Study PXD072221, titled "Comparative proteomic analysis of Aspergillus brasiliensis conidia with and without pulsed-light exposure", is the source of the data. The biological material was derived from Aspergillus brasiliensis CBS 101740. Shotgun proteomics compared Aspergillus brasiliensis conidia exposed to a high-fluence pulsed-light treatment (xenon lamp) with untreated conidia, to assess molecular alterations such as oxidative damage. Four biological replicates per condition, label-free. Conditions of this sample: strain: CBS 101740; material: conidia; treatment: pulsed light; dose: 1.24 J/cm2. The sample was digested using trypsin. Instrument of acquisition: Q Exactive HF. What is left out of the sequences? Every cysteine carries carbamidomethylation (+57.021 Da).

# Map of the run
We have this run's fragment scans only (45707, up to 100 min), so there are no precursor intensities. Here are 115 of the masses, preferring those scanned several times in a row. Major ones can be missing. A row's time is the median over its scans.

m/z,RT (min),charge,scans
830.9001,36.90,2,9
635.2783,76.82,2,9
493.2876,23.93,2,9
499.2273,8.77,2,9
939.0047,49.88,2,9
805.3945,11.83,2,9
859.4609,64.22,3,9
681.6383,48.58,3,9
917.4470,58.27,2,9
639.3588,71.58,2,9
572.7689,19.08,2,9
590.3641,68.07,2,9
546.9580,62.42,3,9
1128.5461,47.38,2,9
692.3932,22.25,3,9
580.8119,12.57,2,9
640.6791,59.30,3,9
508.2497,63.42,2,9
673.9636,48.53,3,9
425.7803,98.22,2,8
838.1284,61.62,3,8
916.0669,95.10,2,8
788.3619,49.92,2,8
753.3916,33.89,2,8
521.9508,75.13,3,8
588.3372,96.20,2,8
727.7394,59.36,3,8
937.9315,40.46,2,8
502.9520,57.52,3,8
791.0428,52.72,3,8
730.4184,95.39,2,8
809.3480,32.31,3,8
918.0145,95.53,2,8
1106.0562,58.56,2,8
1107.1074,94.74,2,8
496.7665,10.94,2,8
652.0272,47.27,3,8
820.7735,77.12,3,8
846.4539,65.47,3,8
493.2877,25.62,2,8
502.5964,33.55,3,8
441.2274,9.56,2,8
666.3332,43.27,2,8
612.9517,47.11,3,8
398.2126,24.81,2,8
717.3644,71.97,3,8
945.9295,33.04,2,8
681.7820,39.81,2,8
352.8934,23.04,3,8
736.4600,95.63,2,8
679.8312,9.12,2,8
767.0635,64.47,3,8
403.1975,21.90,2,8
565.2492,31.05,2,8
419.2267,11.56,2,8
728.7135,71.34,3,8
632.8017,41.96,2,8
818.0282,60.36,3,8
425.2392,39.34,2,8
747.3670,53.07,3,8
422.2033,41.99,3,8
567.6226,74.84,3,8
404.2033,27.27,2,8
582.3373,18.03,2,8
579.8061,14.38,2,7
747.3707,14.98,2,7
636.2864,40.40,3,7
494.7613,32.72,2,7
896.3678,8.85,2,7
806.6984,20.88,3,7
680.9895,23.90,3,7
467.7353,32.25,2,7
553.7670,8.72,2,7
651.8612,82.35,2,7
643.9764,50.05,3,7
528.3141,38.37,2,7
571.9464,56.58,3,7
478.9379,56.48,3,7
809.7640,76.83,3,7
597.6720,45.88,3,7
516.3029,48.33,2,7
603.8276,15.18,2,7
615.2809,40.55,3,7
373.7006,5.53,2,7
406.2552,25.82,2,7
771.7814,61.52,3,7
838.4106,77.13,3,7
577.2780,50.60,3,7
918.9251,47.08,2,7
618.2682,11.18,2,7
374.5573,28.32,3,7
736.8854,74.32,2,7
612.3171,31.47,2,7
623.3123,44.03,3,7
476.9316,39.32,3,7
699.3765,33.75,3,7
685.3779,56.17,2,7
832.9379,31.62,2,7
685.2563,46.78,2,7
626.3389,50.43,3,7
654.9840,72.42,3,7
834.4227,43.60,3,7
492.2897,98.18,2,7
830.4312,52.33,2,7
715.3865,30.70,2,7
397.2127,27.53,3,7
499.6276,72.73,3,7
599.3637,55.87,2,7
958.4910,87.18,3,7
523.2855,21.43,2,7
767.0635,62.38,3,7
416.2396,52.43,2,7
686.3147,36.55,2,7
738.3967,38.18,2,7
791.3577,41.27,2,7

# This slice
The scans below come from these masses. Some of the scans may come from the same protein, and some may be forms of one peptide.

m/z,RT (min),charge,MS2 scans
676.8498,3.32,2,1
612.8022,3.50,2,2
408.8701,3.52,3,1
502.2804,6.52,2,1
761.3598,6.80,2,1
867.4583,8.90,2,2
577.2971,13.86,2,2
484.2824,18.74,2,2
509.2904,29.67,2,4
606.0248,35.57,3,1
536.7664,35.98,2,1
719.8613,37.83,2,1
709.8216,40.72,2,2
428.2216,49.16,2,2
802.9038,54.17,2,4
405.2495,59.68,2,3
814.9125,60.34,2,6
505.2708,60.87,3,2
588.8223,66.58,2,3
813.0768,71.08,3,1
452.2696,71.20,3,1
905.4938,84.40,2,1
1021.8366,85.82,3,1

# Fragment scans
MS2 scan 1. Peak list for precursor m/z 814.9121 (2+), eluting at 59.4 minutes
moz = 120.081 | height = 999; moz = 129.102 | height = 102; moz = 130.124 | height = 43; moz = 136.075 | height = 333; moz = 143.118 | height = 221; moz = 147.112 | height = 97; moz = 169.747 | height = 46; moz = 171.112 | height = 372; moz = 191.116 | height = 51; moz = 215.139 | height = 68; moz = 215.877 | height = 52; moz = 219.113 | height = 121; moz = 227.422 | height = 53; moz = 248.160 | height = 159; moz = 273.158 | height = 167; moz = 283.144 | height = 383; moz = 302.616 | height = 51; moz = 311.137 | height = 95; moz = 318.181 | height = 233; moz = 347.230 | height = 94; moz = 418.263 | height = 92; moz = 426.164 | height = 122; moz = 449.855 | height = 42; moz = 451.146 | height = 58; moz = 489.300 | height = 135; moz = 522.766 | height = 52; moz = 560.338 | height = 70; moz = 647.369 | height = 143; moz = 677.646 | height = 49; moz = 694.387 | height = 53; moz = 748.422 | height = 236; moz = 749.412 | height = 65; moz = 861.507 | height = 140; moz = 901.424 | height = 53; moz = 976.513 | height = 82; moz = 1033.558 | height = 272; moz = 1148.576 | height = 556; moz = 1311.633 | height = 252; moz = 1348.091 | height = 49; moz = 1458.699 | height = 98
Annotated peaks:
imm F	120.08
y1-H2O+	129.10
imm Y	136.08
a2+	143.12
y1+	147.11
b2+	171.11
internal AF-CO	191.12
internal LT	215.14
internal AF	219.11
y2+	248.16
internal FY-CO	283.14
internal FY	311.14
b3+	318.18
y3+	347.23
y4+	418.26
internal FYD	426.16
internal YDGD	451.15
y5+	489.30
y6+	560.34
y7+	647.37
y8+	748.42
y9+	861.51
y10+	976.51
y11+	1033.56
y12+	1148.58
y13+	1311.63
y14+	1458.70
Ranking:
  VAFYDGDLTSAAAVTK - near certain, 99%
From: Short-chain dehydrogenase (ASPBRDRAFT_130005, A0A1L9UE14)

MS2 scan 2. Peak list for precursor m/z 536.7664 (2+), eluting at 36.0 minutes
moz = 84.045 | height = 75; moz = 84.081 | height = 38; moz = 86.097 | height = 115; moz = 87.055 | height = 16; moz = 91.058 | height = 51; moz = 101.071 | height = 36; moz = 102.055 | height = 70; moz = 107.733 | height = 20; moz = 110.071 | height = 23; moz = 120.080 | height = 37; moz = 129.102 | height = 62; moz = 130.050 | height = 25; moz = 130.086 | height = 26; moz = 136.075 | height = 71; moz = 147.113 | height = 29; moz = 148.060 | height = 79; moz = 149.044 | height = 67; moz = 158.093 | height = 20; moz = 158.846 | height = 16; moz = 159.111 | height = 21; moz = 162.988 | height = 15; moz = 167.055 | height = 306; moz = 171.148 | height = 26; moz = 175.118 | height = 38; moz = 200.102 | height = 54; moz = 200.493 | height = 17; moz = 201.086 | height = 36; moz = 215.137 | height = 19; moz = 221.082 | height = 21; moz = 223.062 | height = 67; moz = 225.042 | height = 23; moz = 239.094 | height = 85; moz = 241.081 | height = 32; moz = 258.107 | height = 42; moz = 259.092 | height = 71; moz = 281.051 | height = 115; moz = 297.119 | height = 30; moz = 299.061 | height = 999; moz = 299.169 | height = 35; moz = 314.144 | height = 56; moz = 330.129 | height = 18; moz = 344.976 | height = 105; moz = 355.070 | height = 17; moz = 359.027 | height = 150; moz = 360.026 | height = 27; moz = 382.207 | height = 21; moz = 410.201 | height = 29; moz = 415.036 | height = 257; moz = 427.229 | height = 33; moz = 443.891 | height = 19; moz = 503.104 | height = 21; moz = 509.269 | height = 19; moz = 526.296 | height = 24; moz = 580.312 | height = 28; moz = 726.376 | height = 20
Annotated peaks:
imm E-H2O	84.05
imm L/I	86.10
imm N	87.06
a1+	101.07
imm E	102.06
y1-H2O+	130.05
y1+	148.06
y2-H2O+	258.11
y2-NH3+	259.09
b3-NH3+	297.12
b3+	314.14
y3-NH3+	330.13
b4-NH3+	410.20
b4+	427.23
b5-NH3+	509.27
b5+	526.30
b6-NH3+	580.31
b7+	726.38
Ranking:
  QNALVAEAQE - near certain, 98%
From: Ribosomal protein L19 (ASPBRDRAFT_343792, A0A1L9U7C4)

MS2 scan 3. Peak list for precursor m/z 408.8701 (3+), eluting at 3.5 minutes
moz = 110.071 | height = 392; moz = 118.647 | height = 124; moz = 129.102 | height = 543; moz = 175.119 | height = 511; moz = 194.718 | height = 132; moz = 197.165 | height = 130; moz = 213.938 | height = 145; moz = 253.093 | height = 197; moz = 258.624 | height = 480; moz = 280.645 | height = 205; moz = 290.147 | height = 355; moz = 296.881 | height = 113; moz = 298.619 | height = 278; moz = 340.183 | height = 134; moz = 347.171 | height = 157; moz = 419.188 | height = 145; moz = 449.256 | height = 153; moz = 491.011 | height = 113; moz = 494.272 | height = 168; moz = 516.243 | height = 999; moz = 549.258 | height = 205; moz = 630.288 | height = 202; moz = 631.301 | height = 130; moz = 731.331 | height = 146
Annotated peaks:
imm H	110.07
y1+	175.12
internal DH	253.09
y4++	258.62
y2+	290.15
b3-NH3+	340.18
y3+	419.19
b4+	494.27
y4+	516.24
y5+	630.29
y6+	731.33
Ranking:
  KLDHTNPEDR - near certain, 99%
From: Elongation factor 1-gamma (ASPBRDRAFT_132450, A0A1L9UBW1)

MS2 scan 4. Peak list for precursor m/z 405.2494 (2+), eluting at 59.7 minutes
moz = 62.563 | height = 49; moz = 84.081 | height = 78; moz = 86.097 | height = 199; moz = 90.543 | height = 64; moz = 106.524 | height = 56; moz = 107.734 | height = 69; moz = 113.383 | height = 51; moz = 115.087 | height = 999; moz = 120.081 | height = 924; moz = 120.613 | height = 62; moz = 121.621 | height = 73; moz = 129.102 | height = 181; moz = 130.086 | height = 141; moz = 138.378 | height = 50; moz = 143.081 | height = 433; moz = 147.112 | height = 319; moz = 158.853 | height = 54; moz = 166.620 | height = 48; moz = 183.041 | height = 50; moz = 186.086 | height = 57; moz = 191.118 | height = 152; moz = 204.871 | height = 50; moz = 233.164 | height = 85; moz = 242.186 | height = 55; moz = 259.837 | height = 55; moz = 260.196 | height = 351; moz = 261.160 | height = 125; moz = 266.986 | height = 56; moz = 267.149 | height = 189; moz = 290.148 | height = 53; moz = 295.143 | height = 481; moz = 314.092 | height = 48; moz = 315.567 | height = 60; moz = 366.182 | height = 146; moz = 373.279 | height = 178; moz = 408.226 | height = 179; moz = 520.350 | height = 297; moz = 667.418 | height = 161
Annotated peaks:
imm K-NH3	84.08
imm L/I	86.10
a2+	115.09
imm F	120.08
y1-H2O+	129.10
y1-NH3+	130.09
b2+	143.08
y1+	147.11
internal FI-CO	233.16
y2-H2O+	242.19
y2+	260.20
internal FI	261.16
internal FF-CO	267.15
b3+	290.15
internal FF	295.14
internal AFF	366.18
y3+	373.28
internal FFI	408.23
y4+	520.35
y5+	667.42
Ranking:
  AAFFILK - near certain, 99%
From: Short-chain dehydrogenase (ASPBRDRAFT_130005, A0A1L9UE14)

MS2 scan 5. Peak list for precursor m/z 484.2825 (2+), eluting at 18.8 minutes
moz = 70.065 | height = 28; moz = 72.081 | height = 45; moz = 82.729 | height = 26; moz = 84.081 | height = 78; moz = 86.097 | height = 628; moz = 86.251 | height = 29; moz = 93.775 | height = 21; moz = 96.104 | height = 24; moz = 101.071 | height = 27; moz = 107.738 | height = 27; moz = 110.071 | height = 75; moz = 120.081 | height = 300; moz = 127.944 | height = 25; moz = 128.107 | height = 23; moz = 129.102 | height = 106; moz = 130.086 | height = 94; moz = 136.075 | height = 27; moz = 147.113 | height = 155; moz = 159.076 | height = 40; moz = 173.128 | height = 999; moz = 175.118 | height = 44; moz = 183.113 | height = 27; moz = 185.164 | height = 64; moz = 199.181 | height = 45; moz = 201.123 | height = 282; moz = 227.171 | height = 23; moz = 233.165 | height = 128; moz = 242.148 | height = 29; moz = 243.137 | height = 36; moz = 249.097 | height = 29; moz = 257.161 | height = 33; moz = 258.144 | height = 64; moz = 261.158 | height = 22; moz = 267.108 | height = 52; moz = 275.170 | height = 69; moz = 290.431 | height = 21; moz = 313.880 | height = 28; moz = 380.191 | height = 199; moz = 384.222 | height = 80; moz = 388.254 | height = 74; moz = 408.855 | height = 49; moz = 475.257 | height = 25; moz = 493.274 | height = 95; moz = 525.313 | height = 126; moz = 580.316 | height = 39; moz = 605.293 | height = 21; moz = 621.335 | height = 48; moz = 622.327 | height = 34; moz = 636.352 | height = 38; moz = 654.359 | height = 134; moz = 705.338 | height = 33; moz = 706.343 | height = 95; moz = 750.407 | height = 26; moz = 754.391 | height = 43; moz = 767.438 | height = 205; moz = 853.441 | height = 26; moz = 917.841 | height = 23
Annotated peaks:
imm K-NH3	84.08
imm L/I	86.10
imm Q	101.07
imm H	110.07
y1-H2O+	129.10
y1-NH3+	130.09
y1+	147.11
a2+	173.13
b2-H2O+	183.11
b2+	201.12
internal IQ	242.15
internal EH-H2O	249.10
y2-H2O+	257.16
y2-NH3+	258.14
internal EH	267.11
y2+	275.17
internal IEH	380.19
y6++	384.22
y3+	388.25
internal LIEH	493.27
y4+	525.31
b5+	580.32
y5-H2O+	636.35
y5+	654.36
y6-NH3+	750.41
y6+	767.44
Ranking:
  SLIEHIQK - near certain, 99%
From: Ribosomal protein L19 (ASPBRDRAFT_343792, A0A1L9U7C4)

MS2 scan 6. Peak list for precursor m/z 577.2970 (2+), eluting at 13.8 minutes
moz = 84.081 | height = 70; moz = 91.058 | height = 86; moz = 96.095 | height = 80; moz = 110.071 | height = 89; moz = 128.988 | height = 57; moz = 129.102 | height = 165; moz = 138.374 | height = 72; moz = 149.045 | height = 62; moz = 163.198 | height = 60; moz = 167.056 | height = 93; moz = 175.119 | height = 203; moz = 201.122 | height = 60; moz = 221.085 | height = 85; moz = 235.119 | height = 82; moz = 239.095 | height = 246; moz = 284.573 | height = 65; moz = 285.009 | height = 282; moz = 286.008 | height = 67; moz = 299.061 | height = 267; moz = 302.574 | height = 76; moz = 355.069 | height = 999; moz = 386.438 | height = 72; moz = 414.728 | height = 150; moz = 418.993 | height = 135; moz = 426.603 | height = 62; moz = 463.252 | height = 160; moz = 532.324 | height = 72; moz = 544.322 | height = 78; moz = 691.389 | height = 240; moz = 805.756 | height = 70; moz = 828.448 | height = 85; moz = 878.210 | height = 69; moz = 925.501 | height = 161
Annotated peaks:
imm H	110.07
y1+	175.12
y6++	414.73
y7++	463.25
y4+	544.32
y5+	691.39
y6+	828.45
y7+	925.50
Ranking:
  NNPHFQQLR - near certain, 99%
From: UV excision repair protein RAD23 (ASPBRDRAFT_209944, A0A1L9UAL6)

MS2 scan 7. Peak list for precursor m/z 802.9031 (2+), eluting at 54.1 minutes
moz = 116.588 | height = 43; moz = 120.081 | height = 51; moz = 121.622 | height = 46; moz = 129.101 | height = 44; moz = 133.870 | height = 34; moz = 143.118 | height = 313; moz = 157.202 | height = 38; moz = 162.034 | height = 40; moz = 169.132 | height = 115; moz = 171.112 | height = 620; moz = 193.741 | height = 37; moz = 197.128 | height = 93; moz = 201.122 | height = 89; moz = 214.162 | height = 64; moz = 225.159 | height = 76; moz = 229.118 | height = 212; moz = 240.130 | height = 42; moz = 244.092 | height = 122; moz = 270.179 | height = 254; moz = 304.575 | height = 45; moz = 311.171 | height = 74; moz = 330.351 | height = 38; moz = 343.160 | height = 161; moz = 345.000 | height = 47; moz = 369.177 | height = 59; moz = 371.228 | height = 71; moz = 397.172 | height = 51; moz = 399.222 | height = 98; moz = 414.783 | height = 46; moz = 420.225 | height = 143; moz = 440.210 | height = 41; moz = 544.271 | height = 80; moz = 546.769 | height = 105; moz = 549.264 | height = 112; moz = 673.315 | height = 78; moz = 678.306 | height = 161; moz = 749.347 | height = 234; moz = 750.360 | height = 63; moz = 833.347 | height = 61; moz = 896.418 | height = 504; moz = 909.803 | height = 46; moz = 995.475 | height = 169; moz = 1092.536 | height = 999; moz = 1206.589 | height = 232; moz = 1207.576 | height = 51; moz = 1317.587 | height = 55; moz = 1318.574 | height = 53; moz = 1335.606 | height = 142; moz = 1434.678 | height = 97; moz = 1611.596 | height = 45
Annotated peaks:
imm F	120.08
y1-H2O+	129.10
a2+	143.12
internal PV-CO	169.13
b2+	171.11
internal PV	197.13
internal VE-CO	201.12
internal VE	229.12
internal EN	244.09
b3+	270.18
internal NPV	311.17
internal VEN	343.16
a4+	371.23
b4+	399.22
y3+	420.23
internal VENP	440.21
internal PVFAE	544.27
y9++	546.77
y4+	549.26
internal PVFAEE	673.32
y5+	678.31
y6+	749.35
y7+	896.42
y8+	995.48
y9+	1092.54
y10+	1206.59
y11-H2O+	1317.59
y11-NH3+	1318.57
y11+	1335.61
y12+	1434.68
Ranking:
  AVVENPVFAEECIK - near certain, 99%
From: Elongation factor 1-gamma (ASPBRDRAFT_132450, A0A1L9UBW1)

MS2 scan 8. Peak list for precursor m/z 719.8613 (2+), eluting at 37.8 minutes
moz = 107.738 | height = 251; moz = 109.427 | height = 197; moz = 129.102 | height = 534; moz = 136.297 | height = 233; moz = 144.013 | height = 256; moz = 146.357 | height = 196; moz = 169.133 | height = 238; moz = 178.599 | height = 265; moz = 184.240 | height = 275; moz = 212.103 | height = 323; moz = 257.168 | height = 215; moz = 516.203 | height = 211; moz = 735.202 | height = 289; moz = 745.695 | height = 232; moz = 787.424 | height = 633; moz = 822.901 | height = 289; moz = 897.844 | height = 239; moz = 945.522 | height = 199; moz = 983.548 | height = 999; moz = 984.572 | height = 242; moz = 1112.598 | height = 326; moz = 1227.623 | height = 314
Annotated peaks:
b2+	212.10
y7+	787.42
y9+	983.55
y10+	1112.60
y11+	1227.62
Ranking:
  NPDEPVPTVEVSR - very likely, 90%
From: Ribophorin II C-terminal domain-containing protein (ASPBRDRAFT_44099, A0A1L9UHW2)

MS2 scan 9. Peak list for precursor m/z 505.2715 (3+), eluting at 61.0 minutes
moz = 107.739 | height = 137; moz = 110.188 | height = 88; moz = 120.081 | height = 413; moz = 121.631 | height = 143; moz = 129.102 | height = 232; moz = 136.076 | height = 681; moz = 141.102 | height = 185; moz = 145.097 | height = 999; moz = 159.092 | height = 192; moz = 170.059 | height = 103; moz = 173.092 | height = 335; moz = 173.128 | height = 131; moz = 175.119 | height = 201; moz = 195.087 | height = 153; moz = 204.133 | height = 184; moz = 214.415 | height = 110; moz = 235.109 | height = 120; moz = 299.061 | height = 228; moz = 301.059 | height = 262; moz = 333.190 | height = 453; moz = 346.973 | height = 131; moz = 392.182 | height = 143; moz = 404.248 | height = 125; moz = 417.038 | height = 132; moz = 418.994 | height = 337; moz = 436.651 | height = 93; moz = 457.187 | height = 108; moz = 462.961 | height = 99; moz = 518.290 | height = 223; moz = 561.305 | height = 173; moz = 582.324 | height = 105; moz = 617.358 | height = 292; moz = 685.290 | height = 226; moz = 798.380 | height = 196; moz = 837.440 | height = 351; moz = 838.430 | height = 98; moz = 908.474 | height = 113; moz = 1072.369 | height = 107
Annotated peaks:
imm F	120.08
y1-H2O+	129.10
y2+	204.13
a2+	235.11
y4+	404.25
y5+	518.29
y6+	617.36
b6+	685.29
b7+	798.38
Ranking:
  DFGHIDIVVNTVGK - near certain, 99%
From: Short-chain dehydrogenase (ASPBRDRAFT_130005, A0A1L9UE14)

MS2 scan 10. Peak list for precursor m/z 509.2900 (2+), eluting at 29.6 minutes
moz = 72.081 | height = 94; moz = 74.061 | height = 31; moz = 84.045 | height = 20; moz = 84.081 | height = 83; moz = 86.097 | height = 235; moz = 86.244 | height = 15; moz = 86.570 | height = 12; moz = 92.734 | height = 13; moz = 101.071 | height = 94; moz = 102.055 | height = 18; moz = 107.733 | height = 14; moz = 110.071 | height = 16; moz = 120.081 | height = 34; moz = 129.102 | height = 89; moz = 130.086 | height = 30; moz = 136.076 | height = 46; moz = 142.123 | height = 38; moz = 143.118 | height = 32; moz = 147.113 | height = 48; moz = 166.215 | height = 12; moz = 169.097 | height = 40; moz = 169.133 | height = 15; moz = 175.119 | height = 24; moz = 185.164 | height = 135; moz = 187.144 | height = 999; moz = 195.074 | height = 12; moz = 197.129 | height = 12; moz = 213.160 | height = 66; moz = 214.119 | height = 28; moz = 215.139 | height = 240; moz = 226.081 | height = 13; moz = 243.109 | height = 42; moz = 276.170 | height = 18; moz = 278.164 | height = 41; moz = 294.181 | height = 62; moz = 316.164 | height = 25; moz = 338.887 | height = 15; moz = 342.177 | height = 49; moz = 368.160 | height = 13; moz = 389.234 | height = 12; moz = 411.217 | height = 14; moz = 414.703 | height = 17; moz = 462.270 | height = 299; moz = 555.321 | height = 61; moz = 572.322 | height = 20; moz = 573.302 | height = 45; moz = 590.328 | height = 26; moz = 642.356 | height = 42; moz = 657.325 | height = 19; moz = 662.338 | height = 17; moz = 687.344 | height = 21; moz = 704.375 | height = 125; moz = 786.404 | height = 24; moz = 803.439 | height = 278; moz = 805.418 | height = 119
Annotated peaks:
imm V	72.08
a1+	74.06
imm Q-NH3	84.05
imm K-NH3	84.08
imm L/I	86.10
imm Q	101.07
imm F	120.08
y1-H2O+	129.10
y1-NH3+	130.09
y1+	147.11
internal PA	169.10
internal IV-CO	185.16
a2+	187.14
b2-H2O+	197.13
internal IV	213.16
internal VN	214.12
b2+	215.14
internal NQ	243.11
y2-H2O+	276.17
y2+	294.18
internal PAF	316.16
internal VNQ	342.18
y4+	462.27
y5-NH3+	573.30
y5+	590.33
y6-NH3+	687.34
y6+	704.38
y7+	803.44
Ranking:
  TIVNQPAFK - near certain, 99%
From: Elongation factor 1-gamma (ASPBRDRAFT_132450, A0A1L9UBW1)

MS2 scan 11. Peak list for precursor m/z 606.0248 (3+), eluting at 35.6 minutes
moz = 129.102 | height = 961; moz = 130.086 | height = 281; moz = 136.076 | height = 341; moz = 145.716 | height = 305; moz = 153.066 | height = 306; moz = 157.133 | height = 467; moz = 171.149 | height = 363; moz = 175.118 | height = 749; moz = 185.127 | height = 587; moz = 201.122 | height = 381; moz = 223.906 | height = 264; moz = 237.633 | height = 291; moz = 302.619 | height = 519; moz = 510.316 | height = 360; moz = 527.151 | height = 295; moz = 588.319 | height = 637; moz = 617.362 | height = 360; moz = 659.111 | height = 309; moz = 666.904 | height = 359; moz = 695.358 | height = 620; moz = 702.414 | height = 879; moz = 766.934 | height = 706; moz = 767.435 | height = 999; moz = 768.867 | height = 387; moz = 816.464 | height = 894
Annotated peaks:
a2+	157.13
y1+	175.12
b2+	185.13
y8++	510.32
y10++	617.36
y11++	666.90
y12++	702.41
y13++	766.93
y13++ M+1	767.44
y14++	816.46
Ranking:
  AIVEAVVDRIPNHVKR - very likely, 90%
From: protein disulfide-isomerase (ASPBRDRAFT_205051, A0A1L9UTU0)

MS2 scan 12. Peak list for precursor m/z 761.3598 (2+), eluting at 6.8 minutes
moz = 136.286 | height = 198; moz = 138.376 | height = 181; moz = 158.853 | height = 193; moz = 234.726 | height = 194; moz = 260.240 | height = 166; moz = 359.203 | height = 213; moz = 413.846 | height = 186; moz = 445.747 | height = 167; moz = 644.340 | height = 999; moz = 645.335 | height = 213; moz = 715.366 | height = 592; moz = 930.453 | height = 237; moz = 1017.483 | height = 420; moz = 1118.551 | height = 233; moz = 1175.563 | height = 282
Annotated peaks:
y3+	359.20
y6+	644.34
y7+	715.37
y9+	930.45
y10+	1017.48
y11+	1118.55
y12+	1175.56
Ranking:
  ATSSGTSSQAPSTPSR - very likely, 90%
From: UV excision repair protein RAD23 (ASPBRDRAFT_209944, A0A1L9UAL6)

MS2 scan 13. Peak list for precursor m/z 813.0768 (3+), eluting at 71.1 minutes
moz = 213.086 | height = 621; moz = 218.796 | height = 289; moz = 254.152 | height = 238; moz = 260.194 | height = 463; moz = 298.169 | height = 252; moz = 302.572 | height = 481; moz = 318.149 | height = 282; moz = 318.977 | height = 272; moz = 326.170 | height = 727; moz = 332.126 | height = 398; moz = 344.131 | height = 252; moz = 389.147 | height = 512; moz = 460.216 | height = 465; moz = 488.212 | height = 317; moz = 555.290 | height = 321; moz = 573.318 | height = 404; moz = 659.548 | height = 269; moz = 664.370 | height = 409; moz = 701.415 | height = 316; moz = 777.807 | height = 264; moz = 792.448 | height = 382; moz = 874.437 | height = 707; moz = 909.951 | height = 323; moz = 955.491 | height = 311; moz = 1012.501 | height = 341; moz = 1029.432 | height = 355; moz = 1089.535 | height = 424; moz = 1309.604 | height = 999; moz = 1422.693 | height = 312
Annotated peaks:
internal PD	213.09
y2+	260.19
internal PDL	326.17
b3-H2O+	332.13
b4-H2O+	389.15
b5-H2O+	488.21
y5+	573.32
y6+	701.42
y16++	874.44
y17++	909.95
y10+	1089.54
y12+	1309.60
y13+	1422.69
Ranking:
  EGYGVIAPDLLGYGDTDKPTDLK - very likely, 90%
From: AB hydrolase-1 domain-containing protein (ASPBRDRAFT_171089, A0A1L9UQZ2)

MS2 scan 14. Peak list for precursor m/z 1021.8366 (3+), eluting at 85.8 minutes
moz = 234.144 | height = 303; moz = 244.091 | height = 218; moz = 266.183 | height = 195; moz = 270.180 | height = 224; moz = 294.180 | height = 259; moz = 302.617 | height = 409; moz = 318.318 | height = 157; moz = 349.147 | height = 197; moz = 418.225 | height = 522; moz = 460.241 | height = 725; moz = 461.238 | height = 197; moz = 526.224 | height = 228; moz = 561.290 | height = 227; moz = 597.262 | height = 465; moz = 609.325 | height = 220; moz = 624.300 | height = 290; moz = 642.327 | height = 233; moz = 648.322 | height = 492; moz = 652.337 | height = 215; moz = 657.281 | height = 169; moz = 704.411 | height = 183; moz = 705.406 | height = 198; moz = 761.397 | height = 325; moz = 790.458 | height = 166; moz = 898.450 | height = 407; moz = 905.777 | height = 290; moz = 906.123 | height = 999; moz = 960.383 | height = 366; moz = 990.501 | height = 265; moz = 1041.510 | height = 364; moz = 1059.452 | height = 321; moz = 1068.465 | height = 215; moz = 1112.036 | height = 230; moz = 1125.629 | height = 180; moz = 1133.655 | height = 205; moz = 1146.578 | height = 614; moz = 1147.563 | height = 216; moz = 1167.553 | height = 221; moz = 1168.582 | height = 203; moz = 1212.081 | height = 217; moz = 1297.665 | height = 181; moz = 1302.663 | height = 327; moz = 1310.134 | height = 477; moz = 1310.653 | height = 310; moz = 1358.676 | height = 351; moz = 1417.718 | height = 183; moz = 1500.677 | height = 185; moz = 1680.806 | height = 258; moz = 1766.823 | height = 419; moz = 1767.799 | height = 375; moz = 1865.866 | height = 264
Annotated peaks:
y2+	234.14
internal PPV	294.18
b4+	349.15
y4+	460.24
y5+	561.29
internal PPVSID	609.33
b7+	642.33
y6+	648.32
y7+	761.40
y8+	898.45
y10+	1146.58
b13+	1297.67
y12+	1302.66
y13+	1417.72
y16+	1766.82
y17+	1865.87
Ranking:
  FSGGPPVSIDQIVSDFDGVTFHLSTPESK - very likely, 90%
From: Arp2/3 complex 34 kDa subunit (ASPBRDRAFT_40167, A0A1L9UTK4)

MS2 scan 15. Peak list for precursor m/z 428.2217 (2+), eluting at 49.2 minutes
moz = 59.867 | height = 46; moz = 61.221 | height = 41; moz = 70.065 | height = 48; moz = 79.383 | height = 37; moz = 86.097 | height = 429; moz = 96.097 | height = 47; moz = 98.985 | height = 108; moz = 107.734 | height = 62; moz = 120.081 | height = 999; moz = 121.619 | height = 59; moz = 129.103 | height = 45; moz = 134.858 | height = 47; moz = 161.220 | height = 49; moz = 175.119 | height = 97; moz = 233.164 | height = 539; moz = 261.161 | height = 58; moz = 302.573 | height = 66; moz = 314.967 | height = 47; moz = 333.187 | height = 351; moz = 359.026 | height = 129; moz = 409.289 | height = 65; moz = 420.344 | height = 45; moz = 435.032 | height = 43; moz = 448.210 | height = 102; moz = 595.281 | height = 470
Annotated peaks:
imm L/I	86.10
imm F	120.08
y1+	175.12
a2+	233.16
b2+	261.16
y3+	333.19
y4+	448.21
y5+	595.28
Ranking:
  FLFDGTR - very likely, 90%
From: Ubiquitin-like domain-containing protein (ASPBRDRAFT_41606, A0A1L9UQI0)

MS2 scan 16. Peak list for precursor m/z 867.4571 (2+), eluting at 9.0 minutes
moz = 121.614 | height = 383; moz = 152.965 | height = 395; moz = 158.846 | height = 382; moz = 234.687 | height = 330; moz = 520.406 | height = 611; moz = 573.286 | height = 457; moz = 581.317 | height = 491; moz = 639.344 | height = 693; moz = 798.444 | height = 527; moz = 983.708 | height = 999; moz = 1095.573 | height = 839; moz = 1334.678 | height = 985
Annotated peaks:
y5+	573.29
b12++	581.32
b7+	639.34
y7+	798.44
y10+	1095.57
y13+	1334.68
Ranking:
  KEAAPAAPAEPKPAEEK - very likely, 90%
From: Elongation factor 1-gamma (ASPBRDRAFT_132450, A0A1L9UBW1)

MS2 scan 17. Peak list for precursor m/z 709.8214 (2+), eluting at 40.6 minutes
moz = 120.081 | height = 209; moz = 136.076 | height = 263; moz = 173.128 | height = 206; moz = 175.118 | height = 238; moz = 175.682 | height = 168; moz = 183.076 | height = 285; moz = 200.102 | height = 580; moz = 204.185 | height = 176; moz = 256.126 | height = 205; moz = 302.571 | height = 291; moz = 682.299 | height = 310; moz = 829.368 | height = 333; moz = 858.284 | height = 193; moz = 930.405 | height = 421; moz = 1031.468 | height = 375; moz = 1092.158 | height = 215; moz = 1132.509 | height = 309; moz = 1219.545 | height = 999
Annotated peaks:
imm F	120.08
y1+	175.12
b2-NH3+	183.08
b2+	200.10
y5+	682.30
y6+	829.37
y7+	930.41
y8+	1031.47
y9+	1132.51
y10+	1219.55
Ranking:
  AQSTTTFEFCAR - near certain, 99%
From: Cytochrome b5 heme-binding domain-containing protein (ASPBRDRAFT_126574, A0A1L9UHI3)

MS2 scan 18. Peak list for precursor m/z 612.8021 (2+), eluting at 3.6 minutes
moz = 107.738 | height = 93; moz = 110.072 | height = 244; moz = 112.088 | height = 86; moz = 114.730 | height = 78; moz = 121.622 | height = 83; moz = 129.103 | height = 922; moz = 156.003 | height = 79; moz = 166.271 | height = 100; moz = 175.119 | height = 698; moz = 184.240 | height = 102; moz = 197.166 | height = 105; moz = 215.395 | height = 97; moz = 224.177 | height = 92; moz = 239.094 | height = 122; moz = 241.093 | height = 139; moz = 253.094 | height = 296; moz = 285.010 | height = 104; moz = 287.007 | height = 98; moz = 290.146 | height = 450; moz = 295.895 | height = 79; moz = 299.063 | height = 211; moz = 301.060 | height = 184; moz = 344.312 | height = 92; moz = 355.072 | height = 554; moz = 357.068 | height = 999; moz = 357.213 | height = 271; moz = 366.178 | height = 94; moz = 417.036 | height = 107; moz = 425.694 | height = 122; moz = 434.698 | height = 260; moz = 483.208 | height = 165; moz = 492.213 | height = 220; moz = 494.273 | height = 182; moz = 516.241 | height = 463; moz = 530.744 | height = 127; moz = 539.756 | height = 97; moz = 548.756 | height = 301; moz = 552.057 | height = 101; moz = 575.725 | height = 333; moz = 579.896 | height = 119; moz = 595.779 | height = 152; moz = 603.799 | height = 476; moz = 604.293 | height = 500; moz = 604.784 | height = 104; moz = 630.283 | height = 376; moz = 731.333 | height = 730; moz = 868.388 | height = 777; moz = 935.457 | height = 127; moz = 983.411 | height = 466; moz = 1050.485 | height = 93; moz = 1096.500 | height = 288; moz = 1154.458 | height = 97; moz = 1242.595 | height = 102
Same neutral mass as scan 3, at another charge and at about the same time. Recurring here: scan 3's b4+, y1+, y2+, y4+, y5+ and y6+.
Annotated peaks:
imm H	110.07
imm R-NH3	112.09
y1+	175.12
b2-H2O+	224.18
internal DH	253.09
y2+	290.15
b3+	357.21
internal LDH	366.18
y7-H2O++	425.69
y7++	434.70
y8-H2O++	483.21
y8++	492.21
b4+	494.27
y4+	516.24
y9++	548.76
parent-H2O++	603.80
parent-NH3++	604.29
y5+	630.28
y6+	731.33
y7+	868.39
b8+	935.46
y8+	983.41
b9+	1050.49
y9+	1096.50
Ranking:
  KLDHTNPEDR - near certain, 99%
From: Elongation factor 1-gamma (ASPBRDRAFT_132450, A0A1L9UBW1)

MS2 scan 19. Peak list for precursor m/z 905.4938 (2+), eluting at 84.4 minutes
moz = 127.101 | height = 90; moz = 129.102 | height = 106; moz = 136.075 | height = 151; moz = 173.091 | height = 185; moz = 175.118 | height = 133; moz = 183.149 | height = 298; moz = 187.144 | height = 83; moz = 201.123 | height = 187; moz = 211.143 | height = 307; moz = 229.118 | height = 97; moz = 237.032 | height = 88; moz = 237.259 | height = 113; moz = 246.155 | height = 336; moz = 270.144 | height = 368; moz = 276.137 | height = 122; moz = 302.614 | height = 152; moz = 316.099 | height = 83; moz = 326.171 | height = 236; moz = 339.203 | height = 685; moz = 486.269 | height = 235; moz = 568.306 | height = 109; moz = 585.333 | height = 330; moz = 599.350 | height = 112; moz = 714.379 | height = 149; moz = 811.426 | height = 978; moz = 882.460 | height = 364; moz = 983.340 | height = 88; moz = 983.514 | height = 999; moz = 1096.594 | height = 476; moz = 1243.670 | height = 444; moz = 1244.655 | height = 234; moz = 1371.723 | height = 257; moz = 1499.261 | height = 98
Annotated peaks:
internal TA	173.09
y1+	175.12
internal LP-CO	183.15
a2+	201.12
internal LP	211.14
b2+	229.12
y2+	246.16
internal TAP	270.14
b3+	326.17
internal PIQ	339.20
internal PIQF	486.27
y5-NH3+	568.31
y5+	585.33
internal PIQFL	599.35
b6+	714.38
y7+	811.43
y8+	882.46
y9+	983.51
b10+	1096.59
y11+	1243.67
y12+	1371.72
Ranking:
  DLPIQFLTAPEPLEAR - near certain, 99%
From: Ribophorin II C-terminal domain-containing protein (ASPBRDRAFT_44099, A0A1L9UHW2)

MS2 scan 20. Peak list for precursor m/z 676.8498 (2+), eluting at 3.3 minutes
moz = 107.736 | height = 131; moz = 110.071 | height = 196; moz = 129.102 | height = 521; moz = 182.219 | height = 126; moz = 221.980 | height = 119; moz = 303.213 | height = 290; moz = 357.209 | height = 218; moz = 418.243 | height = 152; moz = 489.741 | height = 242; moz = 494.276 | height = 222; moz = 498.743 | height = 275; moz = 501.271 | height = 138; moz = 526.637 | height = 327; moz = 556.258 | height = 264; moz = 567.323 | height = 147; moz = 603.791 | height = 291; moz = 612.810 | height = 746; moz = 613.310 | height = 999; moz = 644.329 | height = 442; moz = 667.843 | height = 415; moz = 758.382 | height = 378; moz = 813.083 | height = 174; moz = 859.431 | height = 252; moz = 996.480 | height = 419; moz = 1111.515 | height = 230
Compared with scan 18, this peptide measures about 128.10 Da heavier. Recurring here: that scan's b3+ and b4+. Shifted by that mass: scan 18's y1+ to 303.21 (y2+ here), y2+ to 418.24 (y3+ here), y4+ to 644.33 (y5+ here), y5+ to 758.38 (y6+ here), y6+ to 859.43 (y7+ here).
Annotated peaks:
imm H	110.07
y1-H2O+	129.10
y2+	303.21
b3+	357.21
y3+	418.24
y8-H2O++	489.74
b4+	494.28
y8++	498.74
y9++	556.26
b10++	603.79
y10++	612.81
y10++ M+1	613.31
y5+	644.33
parent-H2O++	667.84
y6+	758.38
y7+	859.43
y8+	996.48
y9+	1111.52
Ranking:
  KLDHTNPEDRK - near certain, 99%
From: Elongation factor 1-gamma (ASPBRDRAFT_132450, A0A1L9UBW1)

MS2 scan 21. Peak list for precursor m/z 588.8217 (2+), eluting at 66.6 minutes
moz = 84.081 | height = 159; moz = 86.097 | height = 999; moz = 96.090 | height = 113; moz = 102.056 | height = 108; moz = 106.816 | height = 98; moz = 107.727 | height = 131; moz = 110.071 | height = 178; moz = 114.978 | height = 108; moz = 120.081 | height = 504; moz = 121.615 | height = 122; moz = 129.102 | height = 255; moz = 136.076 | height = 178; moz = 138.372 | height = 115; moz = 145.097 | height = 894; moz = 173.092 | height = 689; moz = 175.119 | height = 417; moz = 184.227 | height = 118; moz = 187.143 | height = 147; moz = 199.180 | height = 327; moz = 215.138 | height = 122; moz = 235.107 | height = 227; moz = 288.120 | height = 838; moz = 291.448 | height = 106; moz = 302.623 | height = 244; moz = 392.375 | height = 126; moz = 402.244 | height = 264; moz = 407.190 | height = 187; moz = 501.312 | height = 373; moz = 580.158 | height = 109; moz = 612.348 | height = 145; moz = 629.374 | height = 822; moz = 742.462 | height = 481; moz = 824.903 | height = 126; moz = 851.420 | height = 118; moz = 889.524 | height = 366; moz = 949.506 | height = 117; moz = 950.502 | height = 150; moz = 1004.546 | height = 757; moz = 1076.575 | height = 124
Annotated peaks:
imm L/I	86.10
imm F	120.08
a2+	145.10
b2+	173.09
y1+	175.12
b3+	288.12
y3+	402.24
y4+	501.31
y5-NH3+	612.35
y5+	629.37
y6+	742.46
y7+	889.52
y8+	1004.55
Ranking:
  TADFLQVLNR - near certain, 99%
From: Arp2/3 complex 34 kDa subunit (ASPBRDRAFT_40167, A0A1L9UTK4)

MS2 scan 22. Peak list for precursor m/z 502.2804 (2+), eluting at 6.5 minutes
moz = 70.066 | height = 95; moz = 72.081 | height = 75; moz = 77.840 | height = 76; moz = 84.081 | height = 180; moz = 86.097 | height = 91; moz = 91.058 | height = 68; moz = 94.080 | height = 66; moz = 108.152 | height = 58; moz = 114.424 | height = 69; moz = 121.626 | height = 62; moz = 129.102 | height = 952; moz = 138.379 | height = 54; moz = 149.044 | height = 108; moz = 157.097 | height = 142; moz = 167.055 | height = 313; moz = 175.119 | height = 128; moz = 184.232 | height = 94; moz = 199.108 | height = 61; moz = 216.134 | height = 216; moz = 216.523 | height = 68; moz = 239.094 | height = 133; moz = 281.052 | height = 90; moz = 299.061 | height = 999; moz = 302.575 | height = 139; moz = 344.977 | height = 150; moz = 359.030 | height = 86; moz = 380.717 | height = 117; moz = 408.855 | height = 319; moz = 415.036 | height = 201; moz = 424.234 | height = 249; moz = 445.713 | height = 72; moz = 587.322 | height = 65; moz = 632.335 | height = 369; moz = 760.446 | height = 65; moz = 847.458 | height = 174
Annotated peaks:
imm V	72.08
imm K-NH3	84.08
imm L/I	86.10
a2+	129.10
b2+	157.10
y1+	175.12
a3+	216.13
y6++	380.72
y7++	424.23
y5+	632.34
y7+	847.46
Ranking:
  GVSKELQSR - near certain, 98%
From: Short-chain dehydrogenase (ASPBRDRAFT_130005, A0A1L9UE14)

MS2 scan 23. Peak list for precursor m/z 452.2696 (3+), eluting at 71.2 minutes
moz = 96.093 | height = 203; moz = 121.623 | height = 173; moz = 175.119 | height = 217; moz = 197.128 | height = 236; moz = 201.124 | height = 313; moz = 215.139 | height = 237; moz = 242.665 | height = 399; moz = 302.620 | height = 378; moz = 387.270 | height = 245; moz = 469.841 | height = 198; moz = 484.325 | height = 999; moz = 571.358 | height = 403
Annotated peaks:
y1+	175.12
b2-H2O+	197.13
internal IS	201.12
b2+	215.14
y4++	242.67
y3+	387.27
y4+	484.33
y5+	571.36
Ranking:
  LTLVEDISPIVR - very likely, 90%
From: Short-chain dehydrogenase (ASPBRDRAFT_130005, A0A1L9UE14)

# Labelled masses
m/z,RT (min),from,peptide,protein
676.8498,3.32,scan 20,KLDHTNPEDRK,Elongation factor 1-gamma (A0A1L9UBW1)
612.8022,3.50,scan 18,KLDHTNPEDR,Elongation factor 1-gamma (A0A1L9UBW1)
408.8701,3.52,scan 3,KLDHTNPEDR,Elongation factor 1-gamma (A0A1L9UBW1)
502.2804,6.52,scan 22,GVSKELQSR,Short-chain dehydrogenase (A0A1L9UE14)
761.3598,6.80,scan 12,ATSSGTSSQAPSTPSR,UV excision repair protein RAD23 (A0A1L9UAL6)
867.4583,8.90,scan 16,KEAAPAAPAEPKPAEEK,Elongation factor 1-gamma (A0A1L9UBW1)
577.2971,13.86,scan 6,NNPHFQQLR,UV excision repair protein RAD23 (A0A1L9UAL6)
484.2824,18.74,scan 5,SLIEHIQK,Ribosomal protein L19 (A0A1L9U7C4)
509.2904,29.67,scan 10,TIVNQPAFK,Elongation factor 1-gamma (A0A1L9UBW1)
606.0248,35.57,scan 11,AIVEAVVDRIPNHVKR,protein disulfide-isomerase (A0A1L9UTU0)
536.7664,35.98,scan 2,QNALVAEAQE,Ribosomal protein L19 (A0A1L9U7C4)
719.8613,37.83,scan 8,NPDEPVPTVEVSR,Ribophorin II C-terminal domain-containing protein (A0A1L9UHW2)
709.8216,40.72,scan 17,AQSTTTFEFCAR,Cytochrome b5 heme-binding domain-containing protein (A0A1L9UHI3)
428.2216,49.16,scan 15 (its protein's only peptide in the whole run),FLFDGTR,Ubiquitin-like domain-containing protein (A0A1L9UQI0) (rests on one peptide)
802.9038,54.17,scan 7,AVVENPVFAEECIK,Elongation factor 1-gamma (A0A1L9UBW1)
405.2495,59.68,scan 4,AAFFILK,Short-chain dehydrogenase (A0A1L9UE14)
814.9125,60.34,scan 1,VAFYDGDLTSAAAVTK,Short-chain dehydrogenase (A0A1L9UE14)
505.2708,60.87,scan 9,DFGHIDIVVNTVGK,Short-chain dehydrogenase (A0A1L9UE14)
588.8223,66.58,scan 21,TADFLQVLNR,Arp2/3 complex 34 kDa subunit (A0A1L9UTK4)
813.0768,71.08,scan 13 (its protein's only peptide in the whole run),EGYGVIAPDLLGYGDTDKPTDLK,AB hydrolase-1 domain-containing protein (A0A1L9UQZ2) (rests on one peptide)
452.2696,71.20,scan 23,LTLVEDISPIVR,Short-chain dehydrogenase (A0A1L9UE14)
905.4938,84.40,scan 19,DLPIQFLTAPEPLEAR,Ribophorin II C-terminal domain-containing protein (A0A1L9UHW2)
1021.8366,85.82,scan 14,FSGGPPVSIDQIVSDFDGVTFHLSTPESK,Arp2/3 complex 34 kDa subunit (A0A1L9UTK4)

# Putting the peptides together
- Scans 1, 4, 9, 22 and 23: 5 peptides of Short-chain dehydrogenase (ASPBRDRAFT_130005, A0A1L9UE14). These scans cover residues 61-76, 84-97, 121-127, 170-178 and 216-227 of its 250 residues.
- Scans 2 and 5: 2 peptides of Ribosomal protein L19 (ASPBRDRAFT_343792, A0A1L9U7C4). These scans cover residues 137-144 and 181-190 of its 190 residues.
- Scans 3, 7, 10, 16, 18 and 20: 5 peptides of Elongation factor 1-gamma (ASPBRDRAFT_132450, A0A1L9UBW1). These scans cover residues 196-218, 230-246 and 371-381 of its 409 residues.
- Scans 6 and 12: 2 peptides of UV excision repair protein RAD23 (ASPBRDRAFT_209944, A0A1L9UAL6). These scans cover residues 76-91 and 254-262 of its 369 residues.
- Scans 8 and 19: 2 peptides of Ribophorin II C-terminal domain-containing protein (ASPBRDRAFT_44099, A0A1L9UHW2). These scans cover residues 119-134 and 158-170 of its 289 residues.
- Scans 14 and 21: 2 peptides of Arp2/3 complex 34 kDa subunit (ASPBRDRAFT_40167, A0A1L9UTK4). These scans cover residues 19-47 and 289-298 of its 320 residues.